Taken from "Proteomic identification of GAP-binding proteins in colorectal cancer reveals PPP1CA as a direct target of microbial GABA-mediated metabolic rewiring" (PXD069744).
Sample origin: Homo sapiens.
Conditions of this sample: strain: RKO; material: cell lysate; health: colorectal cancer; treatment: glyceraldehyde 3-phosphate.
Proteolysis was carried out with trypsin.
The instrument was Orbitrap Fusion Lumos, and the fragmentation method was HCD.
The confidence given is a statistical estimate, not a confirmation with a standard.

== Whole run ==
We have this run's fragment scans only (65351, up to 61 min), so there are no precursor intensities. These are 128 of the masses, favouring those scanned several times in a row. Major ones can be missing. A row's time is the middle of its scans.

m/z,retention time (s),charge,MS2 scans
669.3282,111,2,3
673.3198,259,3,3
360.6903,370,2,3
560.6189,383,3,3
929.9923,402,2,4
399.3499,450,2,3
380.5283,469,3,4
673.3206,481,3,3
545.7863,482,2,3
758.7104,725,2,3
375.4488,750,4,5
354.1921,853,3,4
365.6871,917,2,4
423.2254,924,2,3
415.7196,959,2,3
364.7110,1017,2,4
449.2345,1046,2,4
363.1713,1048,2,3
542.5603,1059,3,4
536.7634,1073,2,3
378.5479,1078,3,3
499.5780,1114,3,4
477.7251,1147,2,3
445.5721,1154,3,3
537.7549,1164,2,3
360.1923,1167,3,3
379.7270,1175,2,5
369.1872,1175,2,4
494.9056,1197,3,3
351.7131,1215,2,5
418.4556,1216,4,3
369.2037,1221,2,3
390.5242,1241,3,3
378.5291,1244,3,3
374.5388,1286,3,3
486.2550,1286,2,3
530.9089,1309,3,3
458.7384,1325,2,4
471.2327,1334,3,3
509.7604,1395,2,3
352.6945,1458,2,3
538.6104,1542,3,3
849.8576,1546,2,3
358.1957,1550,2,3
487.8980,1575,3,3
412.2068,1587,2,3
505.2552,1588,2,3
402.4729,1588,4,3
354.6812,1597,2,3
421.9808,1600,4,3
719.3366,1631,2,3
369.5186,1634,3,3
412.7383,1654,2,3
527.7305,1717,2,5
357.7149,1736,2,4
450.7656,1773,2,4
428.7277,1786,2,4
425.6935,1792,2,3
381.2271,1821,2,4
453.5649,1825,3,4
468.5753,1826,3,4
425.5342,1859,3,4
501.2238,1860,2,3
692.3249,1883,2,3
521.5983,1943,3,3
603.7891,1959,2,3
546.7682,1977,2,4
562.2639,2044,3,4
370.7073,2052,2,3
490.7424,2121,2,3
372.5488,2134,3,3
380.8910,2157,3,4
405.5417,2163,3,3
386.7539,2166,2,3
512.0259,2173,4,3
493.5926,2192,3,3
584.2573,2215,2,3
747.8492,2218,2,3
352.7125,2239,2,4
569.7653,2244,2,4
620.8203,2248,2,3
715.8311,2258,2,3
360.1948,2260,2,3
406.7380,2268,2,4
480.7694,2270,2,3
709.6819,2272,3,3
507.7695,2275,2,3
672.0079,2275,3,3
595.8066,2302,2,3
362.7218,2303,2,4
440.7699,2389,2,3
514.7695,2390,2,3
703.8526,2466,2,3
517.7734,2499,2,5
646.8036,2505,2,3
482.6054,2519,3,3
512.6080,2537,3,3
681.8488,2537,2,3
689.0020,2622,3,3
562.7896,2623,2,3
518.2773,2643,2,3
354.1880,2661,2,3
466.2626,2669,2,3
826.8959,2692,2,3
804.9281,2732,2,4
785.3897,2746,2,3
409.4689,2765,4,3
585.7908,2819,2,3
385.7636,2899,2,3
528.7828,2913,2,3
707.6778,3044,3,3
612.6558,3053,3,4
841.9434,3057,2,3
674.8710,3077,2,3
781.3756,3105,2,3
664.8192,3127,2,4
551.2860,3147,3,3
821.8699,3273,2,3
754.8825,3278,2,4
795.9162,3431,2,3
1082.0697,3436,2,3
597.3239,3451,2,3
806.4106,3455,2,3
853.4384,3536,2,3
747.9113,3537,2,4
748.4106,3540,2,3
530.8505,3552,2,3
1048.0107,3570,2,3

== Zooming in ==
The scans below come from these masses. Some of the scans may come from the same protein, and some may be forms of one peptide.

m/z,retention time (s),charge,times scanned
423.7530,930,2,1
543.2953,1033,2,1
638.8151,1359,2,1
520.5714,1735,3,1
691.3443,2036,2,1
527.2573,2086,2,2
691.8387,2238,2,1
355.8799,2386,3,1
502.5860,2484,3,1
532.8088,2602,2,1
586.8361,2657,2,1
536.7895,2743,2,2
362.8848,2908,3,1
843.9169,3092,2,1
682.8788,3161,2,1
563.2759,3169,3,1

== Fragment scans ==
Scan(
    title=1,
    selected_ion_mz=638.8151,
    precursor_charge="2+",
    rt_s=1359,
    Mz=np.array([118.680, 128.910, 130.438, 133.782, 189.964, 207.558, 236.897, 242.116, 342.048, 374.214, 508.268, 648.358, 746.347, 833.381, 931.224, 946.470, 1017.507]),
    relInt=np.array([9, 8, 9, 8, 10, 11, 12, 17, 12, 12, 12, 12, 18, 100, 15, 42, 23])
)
Marked peaks: 374.214 y3 +QAR, 746.347 y6 +NEQ[+0.9840], 833.381 y7 +S, 946.470 y8 +L, 1017.507 y9 +A, 242.116 b3-H2O
Leading candidate: ASTALSNEQ[+0.9840]QAR
Conf.: 50%
Also possible: ASTALSN[+0.9840]EQQAR [25%]; ASTALSNEQQ[+0.9840]AR [10%]

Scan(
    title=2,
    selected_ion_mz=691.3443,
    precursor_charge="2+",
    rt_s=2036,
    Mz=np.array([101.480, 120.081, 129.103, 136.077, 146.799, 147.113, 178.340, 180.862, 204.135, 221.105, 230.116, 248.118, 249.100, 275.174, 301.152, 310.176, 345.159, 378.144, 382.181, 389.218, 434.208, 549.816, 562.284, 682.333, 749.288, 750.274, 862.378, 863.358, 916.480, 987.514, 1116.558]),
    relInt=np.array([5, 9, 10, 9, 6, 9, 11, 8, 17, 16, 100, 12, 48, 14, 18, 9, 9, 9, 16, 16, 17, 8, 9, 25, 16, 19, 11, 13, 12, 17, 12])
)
Marked peaks: 147.113 y1 +K, 204.135 y2 +G, 275.174 y3 +A, 389.218 y4 +N, 916.480 y9, 987.514 y10 +A, 1116.558 y11 +E, 129.103 y1-H2O, 248.118 b2-H2O, 249.100 b2-NH3, 378.144 b3-NH3, 749.288 b7-H2O, 750.274 b7-NH3, 862.378 b8-H2O, 863.358 b8-NH3, 682.333 prec-H2O^2
Leading candidate: QHEADADLINAGK
Conf.: 99%

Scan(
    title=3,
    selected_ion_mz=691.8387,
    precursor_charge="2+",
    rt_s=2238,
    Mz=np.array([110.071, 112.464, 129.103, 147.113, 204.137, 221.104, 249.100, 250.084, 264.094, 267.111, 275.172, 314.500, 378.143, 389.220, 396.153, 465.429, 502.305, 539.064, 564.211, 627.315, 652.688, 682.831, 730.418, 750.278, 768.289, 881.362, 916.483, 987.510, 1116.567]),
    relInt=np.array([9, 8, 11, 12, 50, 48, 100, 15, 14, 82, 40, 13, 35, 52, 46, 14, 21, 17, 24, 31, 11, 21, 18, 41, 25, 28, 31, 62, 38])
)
Compared with scan 2, the neutral mass is about 0.99 Da heavier. The peaks in common include scan 2's y1, y2, y3, y4, y9, y10 and y11.
Marked peaks: 147.113 y1 +K, 204.137 y2 +G, 275.172 y3 +A, 389.220 y4 +N, 502.305 y5 +I, 730.418 y7 +DL, 916.483 y9 +DA, 987.510 y10 +A, 1116.567 y11 +E, 627.315 y12^2 +H, 267.111 b2 +Q[+0.9840]H, 396.153 b3 +E, 768.289 b7, 881.362 b8 +L, 129.103 y1-H2O, 249.100 b2-H2O, 250.084 b2-NH3, 378.143 b3-H2O, 564.211 b5-H2O, 750.278 b7-H2O, 682.831 prec-H2O^2, 110.071 imm(H)
Leading candidate: Q[+0.9840]HEADADLINAGK
Conf.: 99%

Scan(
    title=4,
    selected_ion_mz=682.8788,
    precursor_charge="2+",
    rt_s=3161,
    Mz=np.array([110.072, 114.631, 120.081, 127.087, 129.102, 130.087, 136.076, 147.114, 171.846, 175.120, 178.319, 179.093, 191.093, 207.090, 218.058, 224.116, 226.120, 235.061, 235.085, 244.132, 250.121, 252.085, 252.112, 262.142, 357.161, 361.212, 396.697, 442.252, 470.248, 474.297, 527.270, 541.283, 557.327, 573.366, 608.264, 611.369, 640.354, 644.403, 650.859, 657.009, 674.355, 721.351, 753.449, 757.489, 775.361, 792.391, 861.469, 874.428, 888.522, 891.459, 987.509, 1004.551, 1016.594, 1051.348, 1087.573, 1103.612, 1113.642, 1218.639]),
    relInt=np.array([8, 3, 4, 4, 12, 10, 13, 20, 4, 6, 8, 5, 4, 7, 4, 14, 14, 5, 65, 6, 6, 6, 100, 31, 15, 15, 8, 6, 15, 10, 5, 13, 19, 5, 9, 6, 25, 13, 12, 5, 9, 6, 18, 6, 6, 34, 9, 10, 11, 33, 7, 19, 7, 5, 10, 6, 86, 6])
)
Marked peaks: 147.114 y1 +K, 262.142 y2 +D, 361.212 y3 +V, 474.297 y4 +L, 573.366 y5 +V, 644.403 y6 +A, 757.489 y7 +I, 888.522 y8 +M, 1016.594 y9 +Q, 1113.642 y10 +P, 557.327 y10^2, 252.112 b2 +NH, 608.264 b5 +PQM, 721.351 b6 +I, 792.391 b7 +A, 396.697 b7^2, 891.459 b8 +V, 1004.551 b9 +L, 1103.612 b10 +V, 1218.639 b11 +D, 129.102 y1-H2O, 130.087 y1-NH3, 244.132 y2-H2O, 235.085 b2-NH3, 775.361 b7-NH3, 874.428 b8-NH3, 987.509 b9-NH3, 224.116 a2, 226.120 PQ internal, 357.161 PQM internal, 470.248 PQMI internal, 541.283 PQMIA internal, 640.354 PQMIAV internal, 110.072 imm(H)
Leading candidate: NHPQMIAVLVDK
Conf.: 99%

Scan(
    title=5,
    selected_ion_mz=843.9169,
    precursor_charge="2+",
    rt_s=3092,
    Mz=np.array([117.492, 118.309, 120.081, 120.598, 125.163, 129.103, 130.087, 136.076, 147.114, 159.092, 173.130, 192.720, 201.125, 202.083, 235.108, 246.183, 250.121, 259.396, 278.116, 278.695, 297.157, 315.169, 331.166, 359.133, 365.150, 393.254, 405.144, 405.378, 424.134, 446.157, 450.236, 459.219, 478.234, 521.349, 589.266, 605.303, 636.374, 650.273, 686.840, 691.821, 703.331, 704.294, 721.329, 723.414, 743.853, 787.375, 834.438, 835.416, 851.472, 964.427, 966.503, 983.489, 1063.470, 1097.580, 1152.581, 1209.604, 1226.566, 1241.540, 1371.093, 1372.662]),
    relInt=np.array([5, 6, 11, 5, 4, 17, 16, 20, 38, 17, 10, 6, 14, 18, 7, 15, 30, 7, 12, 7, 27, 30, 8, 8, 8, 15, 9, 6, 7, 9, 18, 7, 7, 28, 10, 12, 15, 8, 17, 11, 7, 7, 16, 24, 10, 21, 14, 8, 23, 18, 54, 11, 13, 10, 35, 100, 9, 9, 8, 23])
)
Marked peaks: 147.114 y1 +K, 246.183 y2 +V, 393.254 y3 +F, 521.349 y4 +K, 636.374 y5 +D, 723.414 y6 +S, 851.472 y7 +Q, 966.503 y8 +D, 1152.581 y9 +W, 1209.604 y10 +G, 605.303 y10^2, 1372.662 y11 +Y, 686.840 y11^2, 743.853 y12^2 +N, 787.375 y13^2 +S, 201.125 b2 +IS, 315.169 b3 +N, 478.234 b4 +Y, 721.329 b6 +GW, 964.427 b8 +DQ, 129.103 y1-H2O, 130.087 y1-NH3, 834.438 y7-NH3, 297.157 b3-H2O, 703.331 b6-H2O, 173.130 a2, 450.236 a4, 835.416 prec-NH3^2, 202.083 SN internal, 250.121 NY-CO internal, 278.116 NY internal, 331.166 SDK internal, 365.150 SNY internal, 446.157 DQSD internal, 120.081 imm(F), 136.076 imm(Y), 159.092 imm(W)
Leading candidate: ISNYGWDQSDKFVK
Conf.: 99%

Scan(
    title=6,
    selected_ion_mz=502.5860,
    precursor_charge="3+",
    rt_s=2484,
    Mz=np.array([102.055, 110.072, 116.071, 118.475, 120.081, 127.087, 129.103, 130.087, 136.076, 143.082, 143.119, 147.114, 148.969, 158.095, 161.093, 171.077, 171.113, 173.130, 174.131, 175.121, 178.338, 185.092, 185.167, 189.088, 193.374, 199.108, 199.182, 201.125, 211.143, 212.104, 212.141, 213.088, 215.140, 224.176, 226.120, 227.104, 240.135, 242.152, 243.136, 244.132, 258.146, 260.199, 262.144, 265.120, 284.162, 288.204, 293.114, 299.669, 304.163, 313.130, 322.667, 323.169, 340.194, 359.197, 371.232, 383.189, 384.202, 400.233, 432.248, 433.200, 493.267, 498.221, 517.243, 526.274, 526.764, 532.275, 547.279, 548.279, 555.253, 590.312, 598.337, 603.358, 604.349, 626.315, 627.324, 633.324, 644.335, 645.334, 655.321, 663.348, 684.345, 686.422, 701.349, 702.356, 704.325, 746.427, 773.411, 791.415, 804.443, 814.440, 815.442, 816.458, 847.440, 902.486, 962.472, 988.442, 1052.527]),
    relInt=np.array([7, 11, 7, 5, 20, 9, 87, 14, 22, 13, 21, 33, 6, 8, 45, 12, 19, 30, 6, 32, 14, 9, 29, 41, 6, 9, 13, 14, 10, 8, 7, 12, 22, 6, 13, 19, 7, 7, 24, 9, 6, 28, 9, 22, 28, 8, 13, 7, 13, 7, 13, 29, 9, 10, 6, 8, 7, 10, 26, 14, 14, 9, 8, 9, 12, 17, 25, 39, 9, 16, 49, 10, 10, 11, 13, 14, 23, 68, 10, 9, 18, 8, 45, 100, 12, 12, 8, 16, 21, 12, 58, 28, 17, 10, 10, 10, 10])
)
Marked peaks: none made
Leading candidate: no reliable match

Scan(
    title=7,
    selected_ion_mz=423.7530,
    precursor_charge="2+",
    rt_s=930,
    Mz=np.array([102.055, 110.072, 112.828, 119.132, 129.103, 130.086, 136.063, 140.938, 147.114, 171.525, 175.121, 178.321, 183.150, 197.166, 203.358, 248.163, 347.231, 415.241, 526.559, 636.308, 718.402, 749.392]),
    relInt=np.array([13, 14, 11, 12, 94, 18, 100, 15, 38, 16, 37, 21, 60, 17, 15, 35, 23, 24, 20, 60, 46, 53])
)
Marked peaks: none made
Leading candidate: unassigned

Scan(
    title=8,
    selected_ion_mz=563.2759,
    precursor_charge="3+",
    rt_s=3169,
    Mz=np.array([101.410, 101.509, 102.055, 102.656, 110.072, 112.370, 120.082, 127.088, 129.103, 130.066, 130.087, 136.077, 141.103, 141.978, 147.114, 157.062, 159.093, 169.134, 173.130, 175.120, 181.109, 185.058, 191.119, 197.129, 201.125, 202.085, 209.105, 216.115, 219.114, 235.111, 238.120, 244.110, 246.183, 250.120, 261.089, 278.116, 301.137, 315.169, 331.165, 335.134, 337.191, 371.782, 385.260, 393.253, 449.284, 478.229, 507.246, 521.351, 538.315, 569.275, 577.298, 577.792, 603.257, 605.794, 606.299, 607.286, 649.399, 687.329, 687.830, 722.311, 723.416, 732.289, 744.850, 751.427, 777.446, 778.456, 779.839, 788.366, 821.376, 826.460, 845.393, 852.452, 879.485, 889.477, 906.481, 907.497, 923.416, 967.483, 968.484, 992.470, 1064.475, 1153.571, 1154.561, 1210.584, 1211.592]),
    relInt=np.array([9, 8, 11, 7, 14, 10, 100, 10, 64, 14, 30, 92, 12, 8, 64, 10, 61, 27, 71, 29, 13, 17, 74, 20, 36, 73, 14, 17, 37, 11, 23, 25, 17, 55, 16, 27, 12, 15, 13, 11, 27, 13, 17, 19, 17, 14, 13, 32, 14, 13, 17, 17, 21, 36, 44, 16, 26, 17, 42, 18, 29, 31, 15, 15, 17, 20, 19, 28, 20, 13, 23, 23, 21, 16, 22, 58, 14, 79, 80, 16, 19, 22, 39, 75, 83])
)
Against scan 5, the neutral mass is about 0.99 Da heavier. Recurring here: scan 5's b2, b3, b4, y1, y2, y3, y4 and y6. Shifted by that mass, divided by the ion's charge: that scan's y7 to 852.452, y8 to 967.483, y9 to 1153.571, y10 to 1210.584, y10^2 to 605.794.
Marked peaks: 147.114 y1 +K, 246.183 y2 +V, 393.253 y3 +F, 197.129 y3^2, 521.351 y4 +K, 723.416 y6 +SD, 852.452 y7 +Q[+0.9840], 967.483 y8 +D, 1153.571 y9 +W, 1210.584 y10 +G, 605.794 y10^2, 687.329 y11^2 +Y, 201.125 b2 +IS, 315.169 b3 +N, 478.229 b4 +Y, 129.103 y1-H2O, 130.087 y1-NH3, 173.130 a2, 331.165 SDK internal, 120.082 imm(F), 136.077 imm(Y), 159.093 imm(W), 606.299 y10^2 M+1, 968.484 y8 M+1, 1211.592 y10 M+1
Leading candidate: ISNYGWDQ[+0.9840]SDKFVK
Conf.: 99%

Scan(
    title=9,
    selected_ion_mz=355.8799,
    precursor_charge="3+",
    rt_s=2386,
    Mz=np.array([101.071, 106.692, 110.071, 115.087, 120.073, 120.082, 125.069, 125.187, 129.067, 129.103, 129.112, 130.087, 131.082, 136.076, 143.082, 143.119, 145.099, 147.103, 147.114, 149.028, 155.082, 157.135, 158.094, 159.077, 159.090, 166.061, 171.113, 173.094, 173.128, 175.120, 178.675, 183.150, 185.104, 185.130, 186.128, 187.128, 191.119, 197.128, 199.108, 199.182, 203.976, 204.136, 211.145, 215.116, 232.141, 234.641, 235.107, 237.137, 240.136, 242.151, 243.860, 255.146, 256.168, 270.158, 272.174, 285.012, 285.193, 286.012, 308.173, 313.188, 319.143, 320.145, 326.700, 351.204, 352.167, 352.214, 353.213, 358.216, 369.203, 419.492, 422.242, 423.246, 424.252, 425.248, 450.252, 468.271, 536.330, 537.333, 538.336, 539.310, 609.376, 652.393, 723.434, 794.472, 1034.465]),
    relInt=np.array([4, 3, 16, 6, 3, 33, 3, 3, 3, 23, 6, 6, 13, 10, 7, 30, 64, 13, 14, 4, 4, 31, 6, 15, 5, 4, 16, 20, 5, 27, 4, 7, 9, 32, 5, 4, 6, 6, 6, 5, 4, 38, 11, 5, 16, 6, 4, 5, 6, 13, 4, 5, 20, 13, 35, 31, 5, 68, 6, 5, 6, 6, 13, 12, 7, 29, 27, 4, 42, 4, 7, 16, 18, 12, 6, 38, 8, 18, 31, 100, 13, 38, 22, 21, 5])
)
Marked peaks: 175.120 y1 +R, 232.141 y2 +G, 369.203 y3 +H, 185.104 y3^2, 468.271 y4 +V, 234.641 y4^2, 539.310 y5 +A, 270.158 y5^2, 652.393 y6 +I, 326.700 y6^2, 723.434 y7 +A, 794.472 y8 +A, 159.077 b2 +TG, 158.094 y1-NH3, 215.116 y2-NH3, 131.082 a2, 242.151 GIA internal, 256.168 IAA internal, 308.173 AVH internal, 313.188 GIAA internal, 110.071 imm(H)
Leading candidate: TGIAAIAVHGR
Conf.: 99%

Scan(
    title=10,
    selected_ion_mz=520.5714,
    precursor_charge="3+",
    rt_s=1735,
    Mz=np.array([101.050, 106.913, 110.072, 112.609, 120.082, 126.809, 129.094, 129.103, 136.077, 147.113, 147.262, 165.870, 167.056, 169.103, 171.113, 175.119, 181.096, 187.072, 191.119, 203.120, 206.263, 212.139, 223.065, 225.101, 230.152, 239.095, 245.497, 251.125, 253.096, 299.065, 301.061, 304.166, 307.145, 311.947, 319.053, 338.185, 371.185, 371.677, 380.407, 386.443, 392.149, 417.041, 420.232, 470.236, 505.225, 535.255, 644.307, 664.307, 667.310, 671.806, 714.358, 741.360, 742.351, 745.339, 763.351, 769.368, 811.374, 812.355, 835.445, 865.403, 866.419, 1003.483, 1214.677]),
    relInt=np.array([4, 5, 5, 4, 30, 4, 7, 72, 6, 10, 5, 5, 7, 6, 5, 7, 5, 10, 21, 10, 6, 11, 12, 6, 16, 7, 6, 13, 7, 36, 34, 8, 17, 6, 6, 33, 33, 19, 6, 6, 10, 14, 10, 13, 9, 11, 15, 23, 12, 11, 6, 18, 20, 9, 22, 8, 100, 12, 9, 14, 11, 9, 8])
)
Marked peaks: none made
Leading candidate: none found

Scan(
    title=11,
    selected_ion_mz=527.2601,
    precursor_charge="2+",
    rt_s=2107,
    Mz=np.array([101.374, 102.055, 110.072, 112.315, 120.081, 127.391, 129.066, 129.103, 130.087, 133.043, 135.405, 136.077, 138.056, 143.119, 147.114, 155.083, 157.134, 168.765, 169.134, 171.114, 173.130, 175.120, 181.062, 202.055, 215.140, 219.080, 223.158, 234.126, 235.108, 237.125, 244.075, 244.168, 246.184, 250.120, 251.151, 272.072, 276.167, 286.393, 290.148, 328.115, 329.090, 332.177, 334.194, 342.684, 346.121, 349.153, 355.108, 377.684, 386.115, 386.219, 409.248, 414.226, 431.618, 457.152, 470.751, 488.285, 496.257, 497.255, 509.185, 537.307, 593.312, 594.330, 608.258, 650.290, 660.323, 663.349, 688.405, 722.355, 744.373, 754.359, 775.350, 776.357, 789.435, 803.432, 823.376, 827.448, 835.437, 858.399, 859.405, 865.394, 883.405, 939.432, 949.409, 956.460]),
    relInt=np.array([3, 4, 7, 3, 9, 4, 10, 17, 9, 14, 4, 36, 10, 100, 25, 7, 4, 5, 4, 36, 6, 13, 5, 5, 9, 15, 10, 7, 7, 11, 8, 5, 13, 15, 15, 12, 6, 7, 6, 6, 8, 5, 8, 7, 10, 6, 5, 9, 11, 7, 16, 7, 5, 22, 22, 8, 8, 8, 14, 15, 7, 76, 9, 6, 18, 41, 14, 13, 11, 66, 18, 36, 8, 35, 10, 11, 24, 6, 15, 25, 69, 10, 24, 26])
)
Marked peaks: 147.114 y1 +K, 246.184 y2 +V, 409.248 y3 +Y, 537.307 y5 +GA, 594.330 y6 +G, 754.359 y7 +C[+57.0215], 377.684 y7^2, 883.405 y8 +E, 171.114 b2 +GI, 129.103 y1-H2O, 130.087 y1-NH3, 865.394 y8-H2O, 143.119 a2, 346.121 C[+57.0215]GGA internal, 349.153 GGAY internal, 102.055 imm(E), 133.043 imm(C(cam)), 136.077 imm(Y)
Leading candidate: GIEC[+57.0215]GGAYVK
Conf.: 99%

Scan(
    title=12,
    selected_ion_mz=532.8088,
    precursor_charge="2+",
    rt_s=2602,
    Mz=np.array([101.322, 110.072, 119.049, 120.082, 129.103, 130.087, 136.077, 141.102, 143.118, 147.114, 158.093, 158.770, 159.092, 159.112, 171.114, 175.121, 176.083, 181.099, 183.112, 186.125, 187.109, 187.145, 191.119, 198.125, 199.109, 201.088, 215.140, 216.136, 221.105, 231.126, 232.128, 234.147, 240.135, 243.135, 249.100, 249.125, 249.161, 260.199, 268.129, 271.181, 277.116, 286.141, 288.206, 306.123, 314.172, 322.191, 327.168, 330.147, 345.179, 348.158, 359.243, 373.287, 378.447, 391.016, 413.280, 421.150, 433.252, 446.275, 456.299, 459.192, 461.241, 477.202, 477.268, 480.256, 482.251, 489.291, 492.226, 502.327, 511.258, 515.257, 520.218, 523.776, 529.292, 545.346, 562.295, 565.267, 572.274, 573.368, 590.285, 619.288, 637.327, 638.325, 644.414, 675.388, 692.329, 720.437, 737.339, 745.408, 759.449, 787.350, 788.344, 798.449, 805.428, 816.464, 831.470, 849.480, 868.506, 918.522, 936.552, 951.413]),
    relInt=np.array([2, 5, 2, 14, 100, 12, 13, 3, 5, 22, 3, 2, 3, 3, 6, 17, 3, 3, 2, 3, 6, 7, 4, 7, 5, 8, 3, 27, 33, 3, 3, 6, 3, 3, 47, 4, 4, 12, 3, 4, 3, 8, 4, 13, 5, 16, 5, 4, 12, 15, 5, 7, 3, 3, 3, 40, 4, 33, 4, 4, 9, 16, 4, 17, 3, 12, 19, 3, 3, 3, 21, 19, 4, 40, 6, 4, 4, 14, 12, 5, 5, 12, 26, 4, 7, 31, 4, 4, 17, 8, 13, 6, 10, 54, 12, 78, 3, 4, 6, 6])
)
Marked peaks: 147.114 y1 +K, 260.199 y2 +I, 373.287 y3 +I, 502.327 y4 +Q[+0.9840], 573.368 y5 +A, 720.437 y6 +F, 849.480 y7 +E, 489.291 y8^2 +K, 216.136 b2 +SK, 345.179 b3 +E, 692.329 b6 +FAQ[+0.9840], 129.103 y1-H2O, 130.087 y1-NH3, 831.470 y7-H2O, 198.125 b2-H2O, 199.109 b2-NH3, 327.168 b3-H2O, 314.172 AQ[+0.9840]I internal, 330.147 EFA-H2O internal, 348.158 EFA internal, 461.241 FAQ[+0.9840]I internal, 477.202 EFAQ[+0.9840] internal, 120.082 imm(F)
Leading candidate: SKEFAQ[+0.9840]IIK
Conf.: 99%

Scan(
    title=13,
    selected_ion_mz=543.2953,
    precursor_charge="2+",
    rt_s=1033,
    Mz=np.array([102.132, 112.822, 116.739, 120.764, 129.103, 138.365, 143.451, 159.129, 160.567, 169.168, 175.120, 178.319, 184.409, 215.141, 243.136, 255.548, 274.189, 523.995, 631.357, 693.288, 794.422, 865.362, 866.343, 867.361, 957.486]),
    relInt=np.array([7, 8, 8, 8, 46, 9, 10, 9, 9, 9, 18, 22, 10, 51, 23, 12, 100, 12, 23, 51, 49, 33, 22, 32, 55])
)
Marked peaks: 175.120 y1 +R, 274.189 y2 +V, 631.357 y6, 794.422 y7 +Y, 957.486 y8 +Y
Leading candidate: KYYGAQTVR
Conf.: 99%

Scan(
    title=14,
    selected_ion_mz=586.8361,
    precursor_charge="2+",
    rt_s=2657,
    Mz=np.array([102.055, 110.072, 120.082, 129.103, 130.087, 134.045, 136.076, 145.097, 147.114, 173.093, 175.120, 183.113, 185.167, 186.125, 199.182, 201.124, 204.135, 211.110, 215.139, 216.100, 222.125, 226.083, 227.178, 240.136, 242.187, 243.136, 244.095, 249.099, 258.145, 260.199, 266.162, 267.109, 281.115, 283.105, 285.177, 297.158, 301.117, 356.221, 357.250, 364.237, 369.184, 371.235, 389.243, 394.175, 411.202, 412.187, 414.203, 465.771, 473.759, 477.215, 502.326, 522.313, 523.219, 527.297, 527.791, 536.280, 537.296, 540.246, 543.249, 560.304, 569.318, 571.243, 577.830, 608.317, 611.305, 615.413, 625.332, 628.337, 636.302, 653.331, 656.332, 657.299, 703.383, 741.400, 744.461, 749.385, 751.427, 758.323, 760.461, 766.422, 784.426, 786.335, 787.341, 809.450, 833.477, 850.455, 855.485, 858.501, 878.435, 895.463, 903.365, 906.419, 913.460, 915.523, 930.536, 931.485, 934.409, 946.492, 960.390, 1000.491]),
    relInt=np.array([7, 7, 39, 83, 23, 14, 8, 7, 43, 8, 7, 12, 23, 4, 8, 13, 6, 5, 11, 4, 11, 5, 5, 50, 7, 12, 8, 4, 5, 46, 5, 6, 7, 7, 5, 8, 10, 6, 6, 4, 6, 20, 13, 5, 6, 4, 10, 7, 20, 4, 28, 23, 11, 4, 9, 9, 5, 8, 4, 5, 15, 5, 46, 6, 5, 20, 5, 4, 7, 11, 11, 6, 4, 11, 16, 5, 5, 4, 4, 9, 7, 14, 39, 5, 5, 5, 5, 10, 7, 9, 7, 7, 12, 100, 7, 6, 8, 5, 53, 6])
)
Marked peaks: 147.114 y1 +K, 260.199 y2 +L, 389.243 y3 +E, 502.326 y4 +L, 615.413 y5 +I, 744.461 y6 +E, 858.501 y7 +N, 915.523 y8 +G, 522.313 y9^2 +K, 258.145 b2 +EK, 784.426 b7, 129.103 y1-H2O, 130.087 y1-NH3, 242.187 y2-H2O, 371.235 y3-H2O, 240.136 b2-H2O, 297.158 b3-H2O, 411.202 b4-H2O, 412.187 b4-NH3, 540.246 b5-H2O, 653.331 b6-H2O, 766.422 b7-H2O, 895.463 b8-H2O, 102.055 a1, 577.830 prec-H2O^2, 186.125 KG internal, 199.182 IL-CO internal, 215.139 EI-CO internal, 216.100 NE-CO internal, 226.083 NE-H2O internal, 227.178 IL internal, 243.136 EI internal, 244.095 NE internal, 283.105 GNE-H2O internal, 301.117 GNE internal, 356.221 EIL internal, 414.203 GNEI internal
Leading candidate: EKGNEILELK
Conf.: 99%

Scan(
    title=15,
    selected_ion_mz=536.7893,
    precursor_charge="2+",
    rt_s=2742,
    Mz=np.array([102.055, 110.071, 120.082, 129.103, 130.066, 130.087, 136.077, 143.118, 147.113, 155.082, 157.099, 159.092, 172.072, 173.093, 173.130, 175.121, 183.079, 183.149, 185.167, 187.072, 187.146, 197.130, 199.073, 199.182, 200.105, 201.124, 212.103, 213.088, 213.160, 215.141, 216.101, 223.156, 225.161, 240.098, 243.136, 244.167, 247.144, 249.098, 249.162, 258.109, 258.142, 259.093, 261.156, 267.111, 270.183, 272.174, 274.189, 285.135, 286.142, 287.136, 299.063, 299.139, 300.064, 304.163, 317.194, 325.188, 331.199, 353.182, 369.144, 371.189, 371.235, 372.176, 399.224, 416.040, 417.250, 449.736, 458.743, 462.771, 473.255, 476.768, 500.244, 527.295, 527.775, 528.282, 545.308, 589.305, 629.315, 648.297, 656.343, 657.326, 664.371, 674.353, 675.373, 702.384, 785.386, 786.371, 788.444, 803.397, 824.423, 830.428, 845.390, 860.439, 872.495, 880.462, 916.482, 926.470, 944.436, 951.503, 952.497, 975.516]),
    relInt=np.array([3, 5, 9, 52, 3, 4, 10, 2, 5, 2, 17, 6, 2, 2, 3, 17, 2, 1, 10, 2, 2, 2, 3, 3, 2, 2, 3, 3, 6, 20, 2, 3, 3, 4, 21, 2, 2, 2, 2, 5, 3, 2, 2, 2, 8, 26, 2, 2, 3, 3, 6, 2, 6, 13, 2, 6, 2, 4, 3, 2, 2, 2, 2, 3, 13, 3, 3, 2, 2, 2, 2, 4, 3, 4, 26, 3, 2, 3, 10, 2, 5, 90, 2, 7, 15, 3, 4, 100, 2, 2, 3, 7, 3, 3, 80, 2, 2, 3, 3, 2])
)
Marked peaks: 175.121 y1 +R, 304.163 y2 +E, 417.250 y3 +I, 545.308 y4 +Q, 674.353 y5 +E, 803.397 y6 +E, 916.482 y7 +L, 458.743 y7^2, 157.099 b2 +GV, 270.183 b3 +L, 399.224 b4 +E, 287.136 y2-NH3, 527.295 y4-H2O, 656.343 y5-H2O, 657.326 y5-NH3, 785.386 y6-H2O, 786.371 y6-NH3, 449.736 y7-H2O^2, 129.103 a2, 371.235 a4, 528.282 prec-NH3^2, 185.167 VL-CO internal, 213.160 VL internal, 215.141 LE-CO internal, 240.098 EQ-H2O internal, 243.136 LE internal, 258.109 EQ internal, 259.093 EE internal, 102.055 imm(E)
Leading candidate: GVLEEQIER
Conf.: 99%

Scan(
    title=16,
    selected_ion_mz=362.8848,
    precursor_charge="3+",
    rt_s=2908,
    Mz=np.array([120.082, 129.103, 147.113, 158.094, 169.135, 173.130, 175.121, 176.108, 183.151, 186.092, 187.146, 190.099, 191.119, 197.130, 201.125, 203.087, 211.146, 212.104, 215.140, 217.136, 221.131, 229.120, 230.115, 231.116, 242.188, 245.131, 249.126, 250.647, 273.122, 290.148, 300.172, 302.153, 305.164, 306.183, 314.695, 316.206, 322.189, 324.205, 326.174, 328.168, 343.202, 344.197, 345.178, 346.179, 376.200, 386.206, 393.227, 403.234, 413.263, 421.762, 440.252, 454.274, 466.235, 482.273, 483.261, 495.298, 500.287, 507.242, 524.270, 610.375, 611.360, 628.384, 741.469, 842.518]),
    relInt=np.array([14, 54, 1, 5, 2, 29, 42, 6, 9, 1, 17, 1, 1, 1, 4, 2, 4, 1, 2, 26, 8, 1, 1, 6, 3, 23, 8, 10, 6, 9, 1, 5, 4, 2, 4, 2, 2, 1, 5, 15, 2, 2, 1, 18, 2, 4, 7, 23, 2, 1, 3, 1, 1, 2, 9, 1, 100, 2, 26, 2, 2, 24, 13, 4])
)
Marked peaks: 175.121 y1 +R, 290.148 y2 +D, 403.234 y3 +L, 500.287 y4 +P, 250.647 y4^2, 628.384 y5 +K, 314.695 y5^2, 741.469 y6 +I, 842.518 y7 +T, 421.762 y7^2, 495.298 y8^2 +F, 245.131 b2 +PF, 346.179 b3 +T, 158.094 y1-NH3, 273.122 y2-NH3, 386.206 y3-NH3, 482.273 y4-H2O, 483.261 y4-NH3, 610.375 y5-H2O, 611.360 y5-NH3, 306.183 y5-NH3^2, 328.168 b3-H2O, 217.136 a2, 183.151 PL-CO internal, 187.146 TI-CO internal, 197.130 TI-H2O internal, 201.125 LD-CO internal, 211.146 PL internal, 215.140 TI internal, 221.131 FT-CO internal, 229.120 LD internal, 231.116 FT-H2O internal, 242.188 IK internal, 249.126 FT internal, 326.174 PLD internal, 120.082 imm(F)
Leading candidate: PFTIKPLDR
Conf.: 99%

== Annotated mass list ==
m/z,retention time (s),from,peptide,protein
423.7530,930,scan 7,unknown,-
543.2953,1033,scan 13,KYYGAQTVR,FH
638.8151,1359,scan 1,ASTALSNEQ[+0.9840]QAR (site uncertain),TPR
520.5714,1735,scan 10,unknown,-
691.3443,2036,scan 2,QHEADADLINAGK,OXCT1
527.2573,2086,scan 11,GIEC[+57.0215]GGAYVK,CANX
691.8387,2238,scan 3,Q[+0.9840]HEADADLINAGK,OXCT1
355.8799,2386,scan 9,TGIAAIAVHGR,DUS2
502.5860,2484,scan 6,unknown,-
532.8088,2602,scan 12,SKEFAQ[+0.9840]IIK,FH
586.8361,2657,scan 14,EKGNEILELK,TPR
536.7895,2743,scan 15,GVLEEQIER,NCBP1
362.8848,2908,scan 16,PFTIKPLDR,TKT
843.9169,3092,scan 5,ISNYGWDQSDKFVK,CACYBP
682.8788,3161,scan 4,NHPQMIAVLVDK,NCBP1
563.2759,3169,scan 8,ISNYGWDQ[+0.9840]SDKFVK,CACYBP

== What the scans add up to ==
- Scans 1 and 14: 2 peptides of Nucleoprotein TPR (TPR, P12270). These scans cover residues 214-223 and 1054-1065 of its 2363 residues.
- Scans 4 and 15: 2 peptides of Nuclear cap-binding protein subunit 1 (NCBP1, Q09161). These scans cover residues 596-607 and 686-694 of its 790 residues.
- Scans 12 and 13: 2 peptides of Fumarate hydratase, mitochondrial (FH, P07954). These scans cover residues 66-74 and 222-230 of its 510 residues.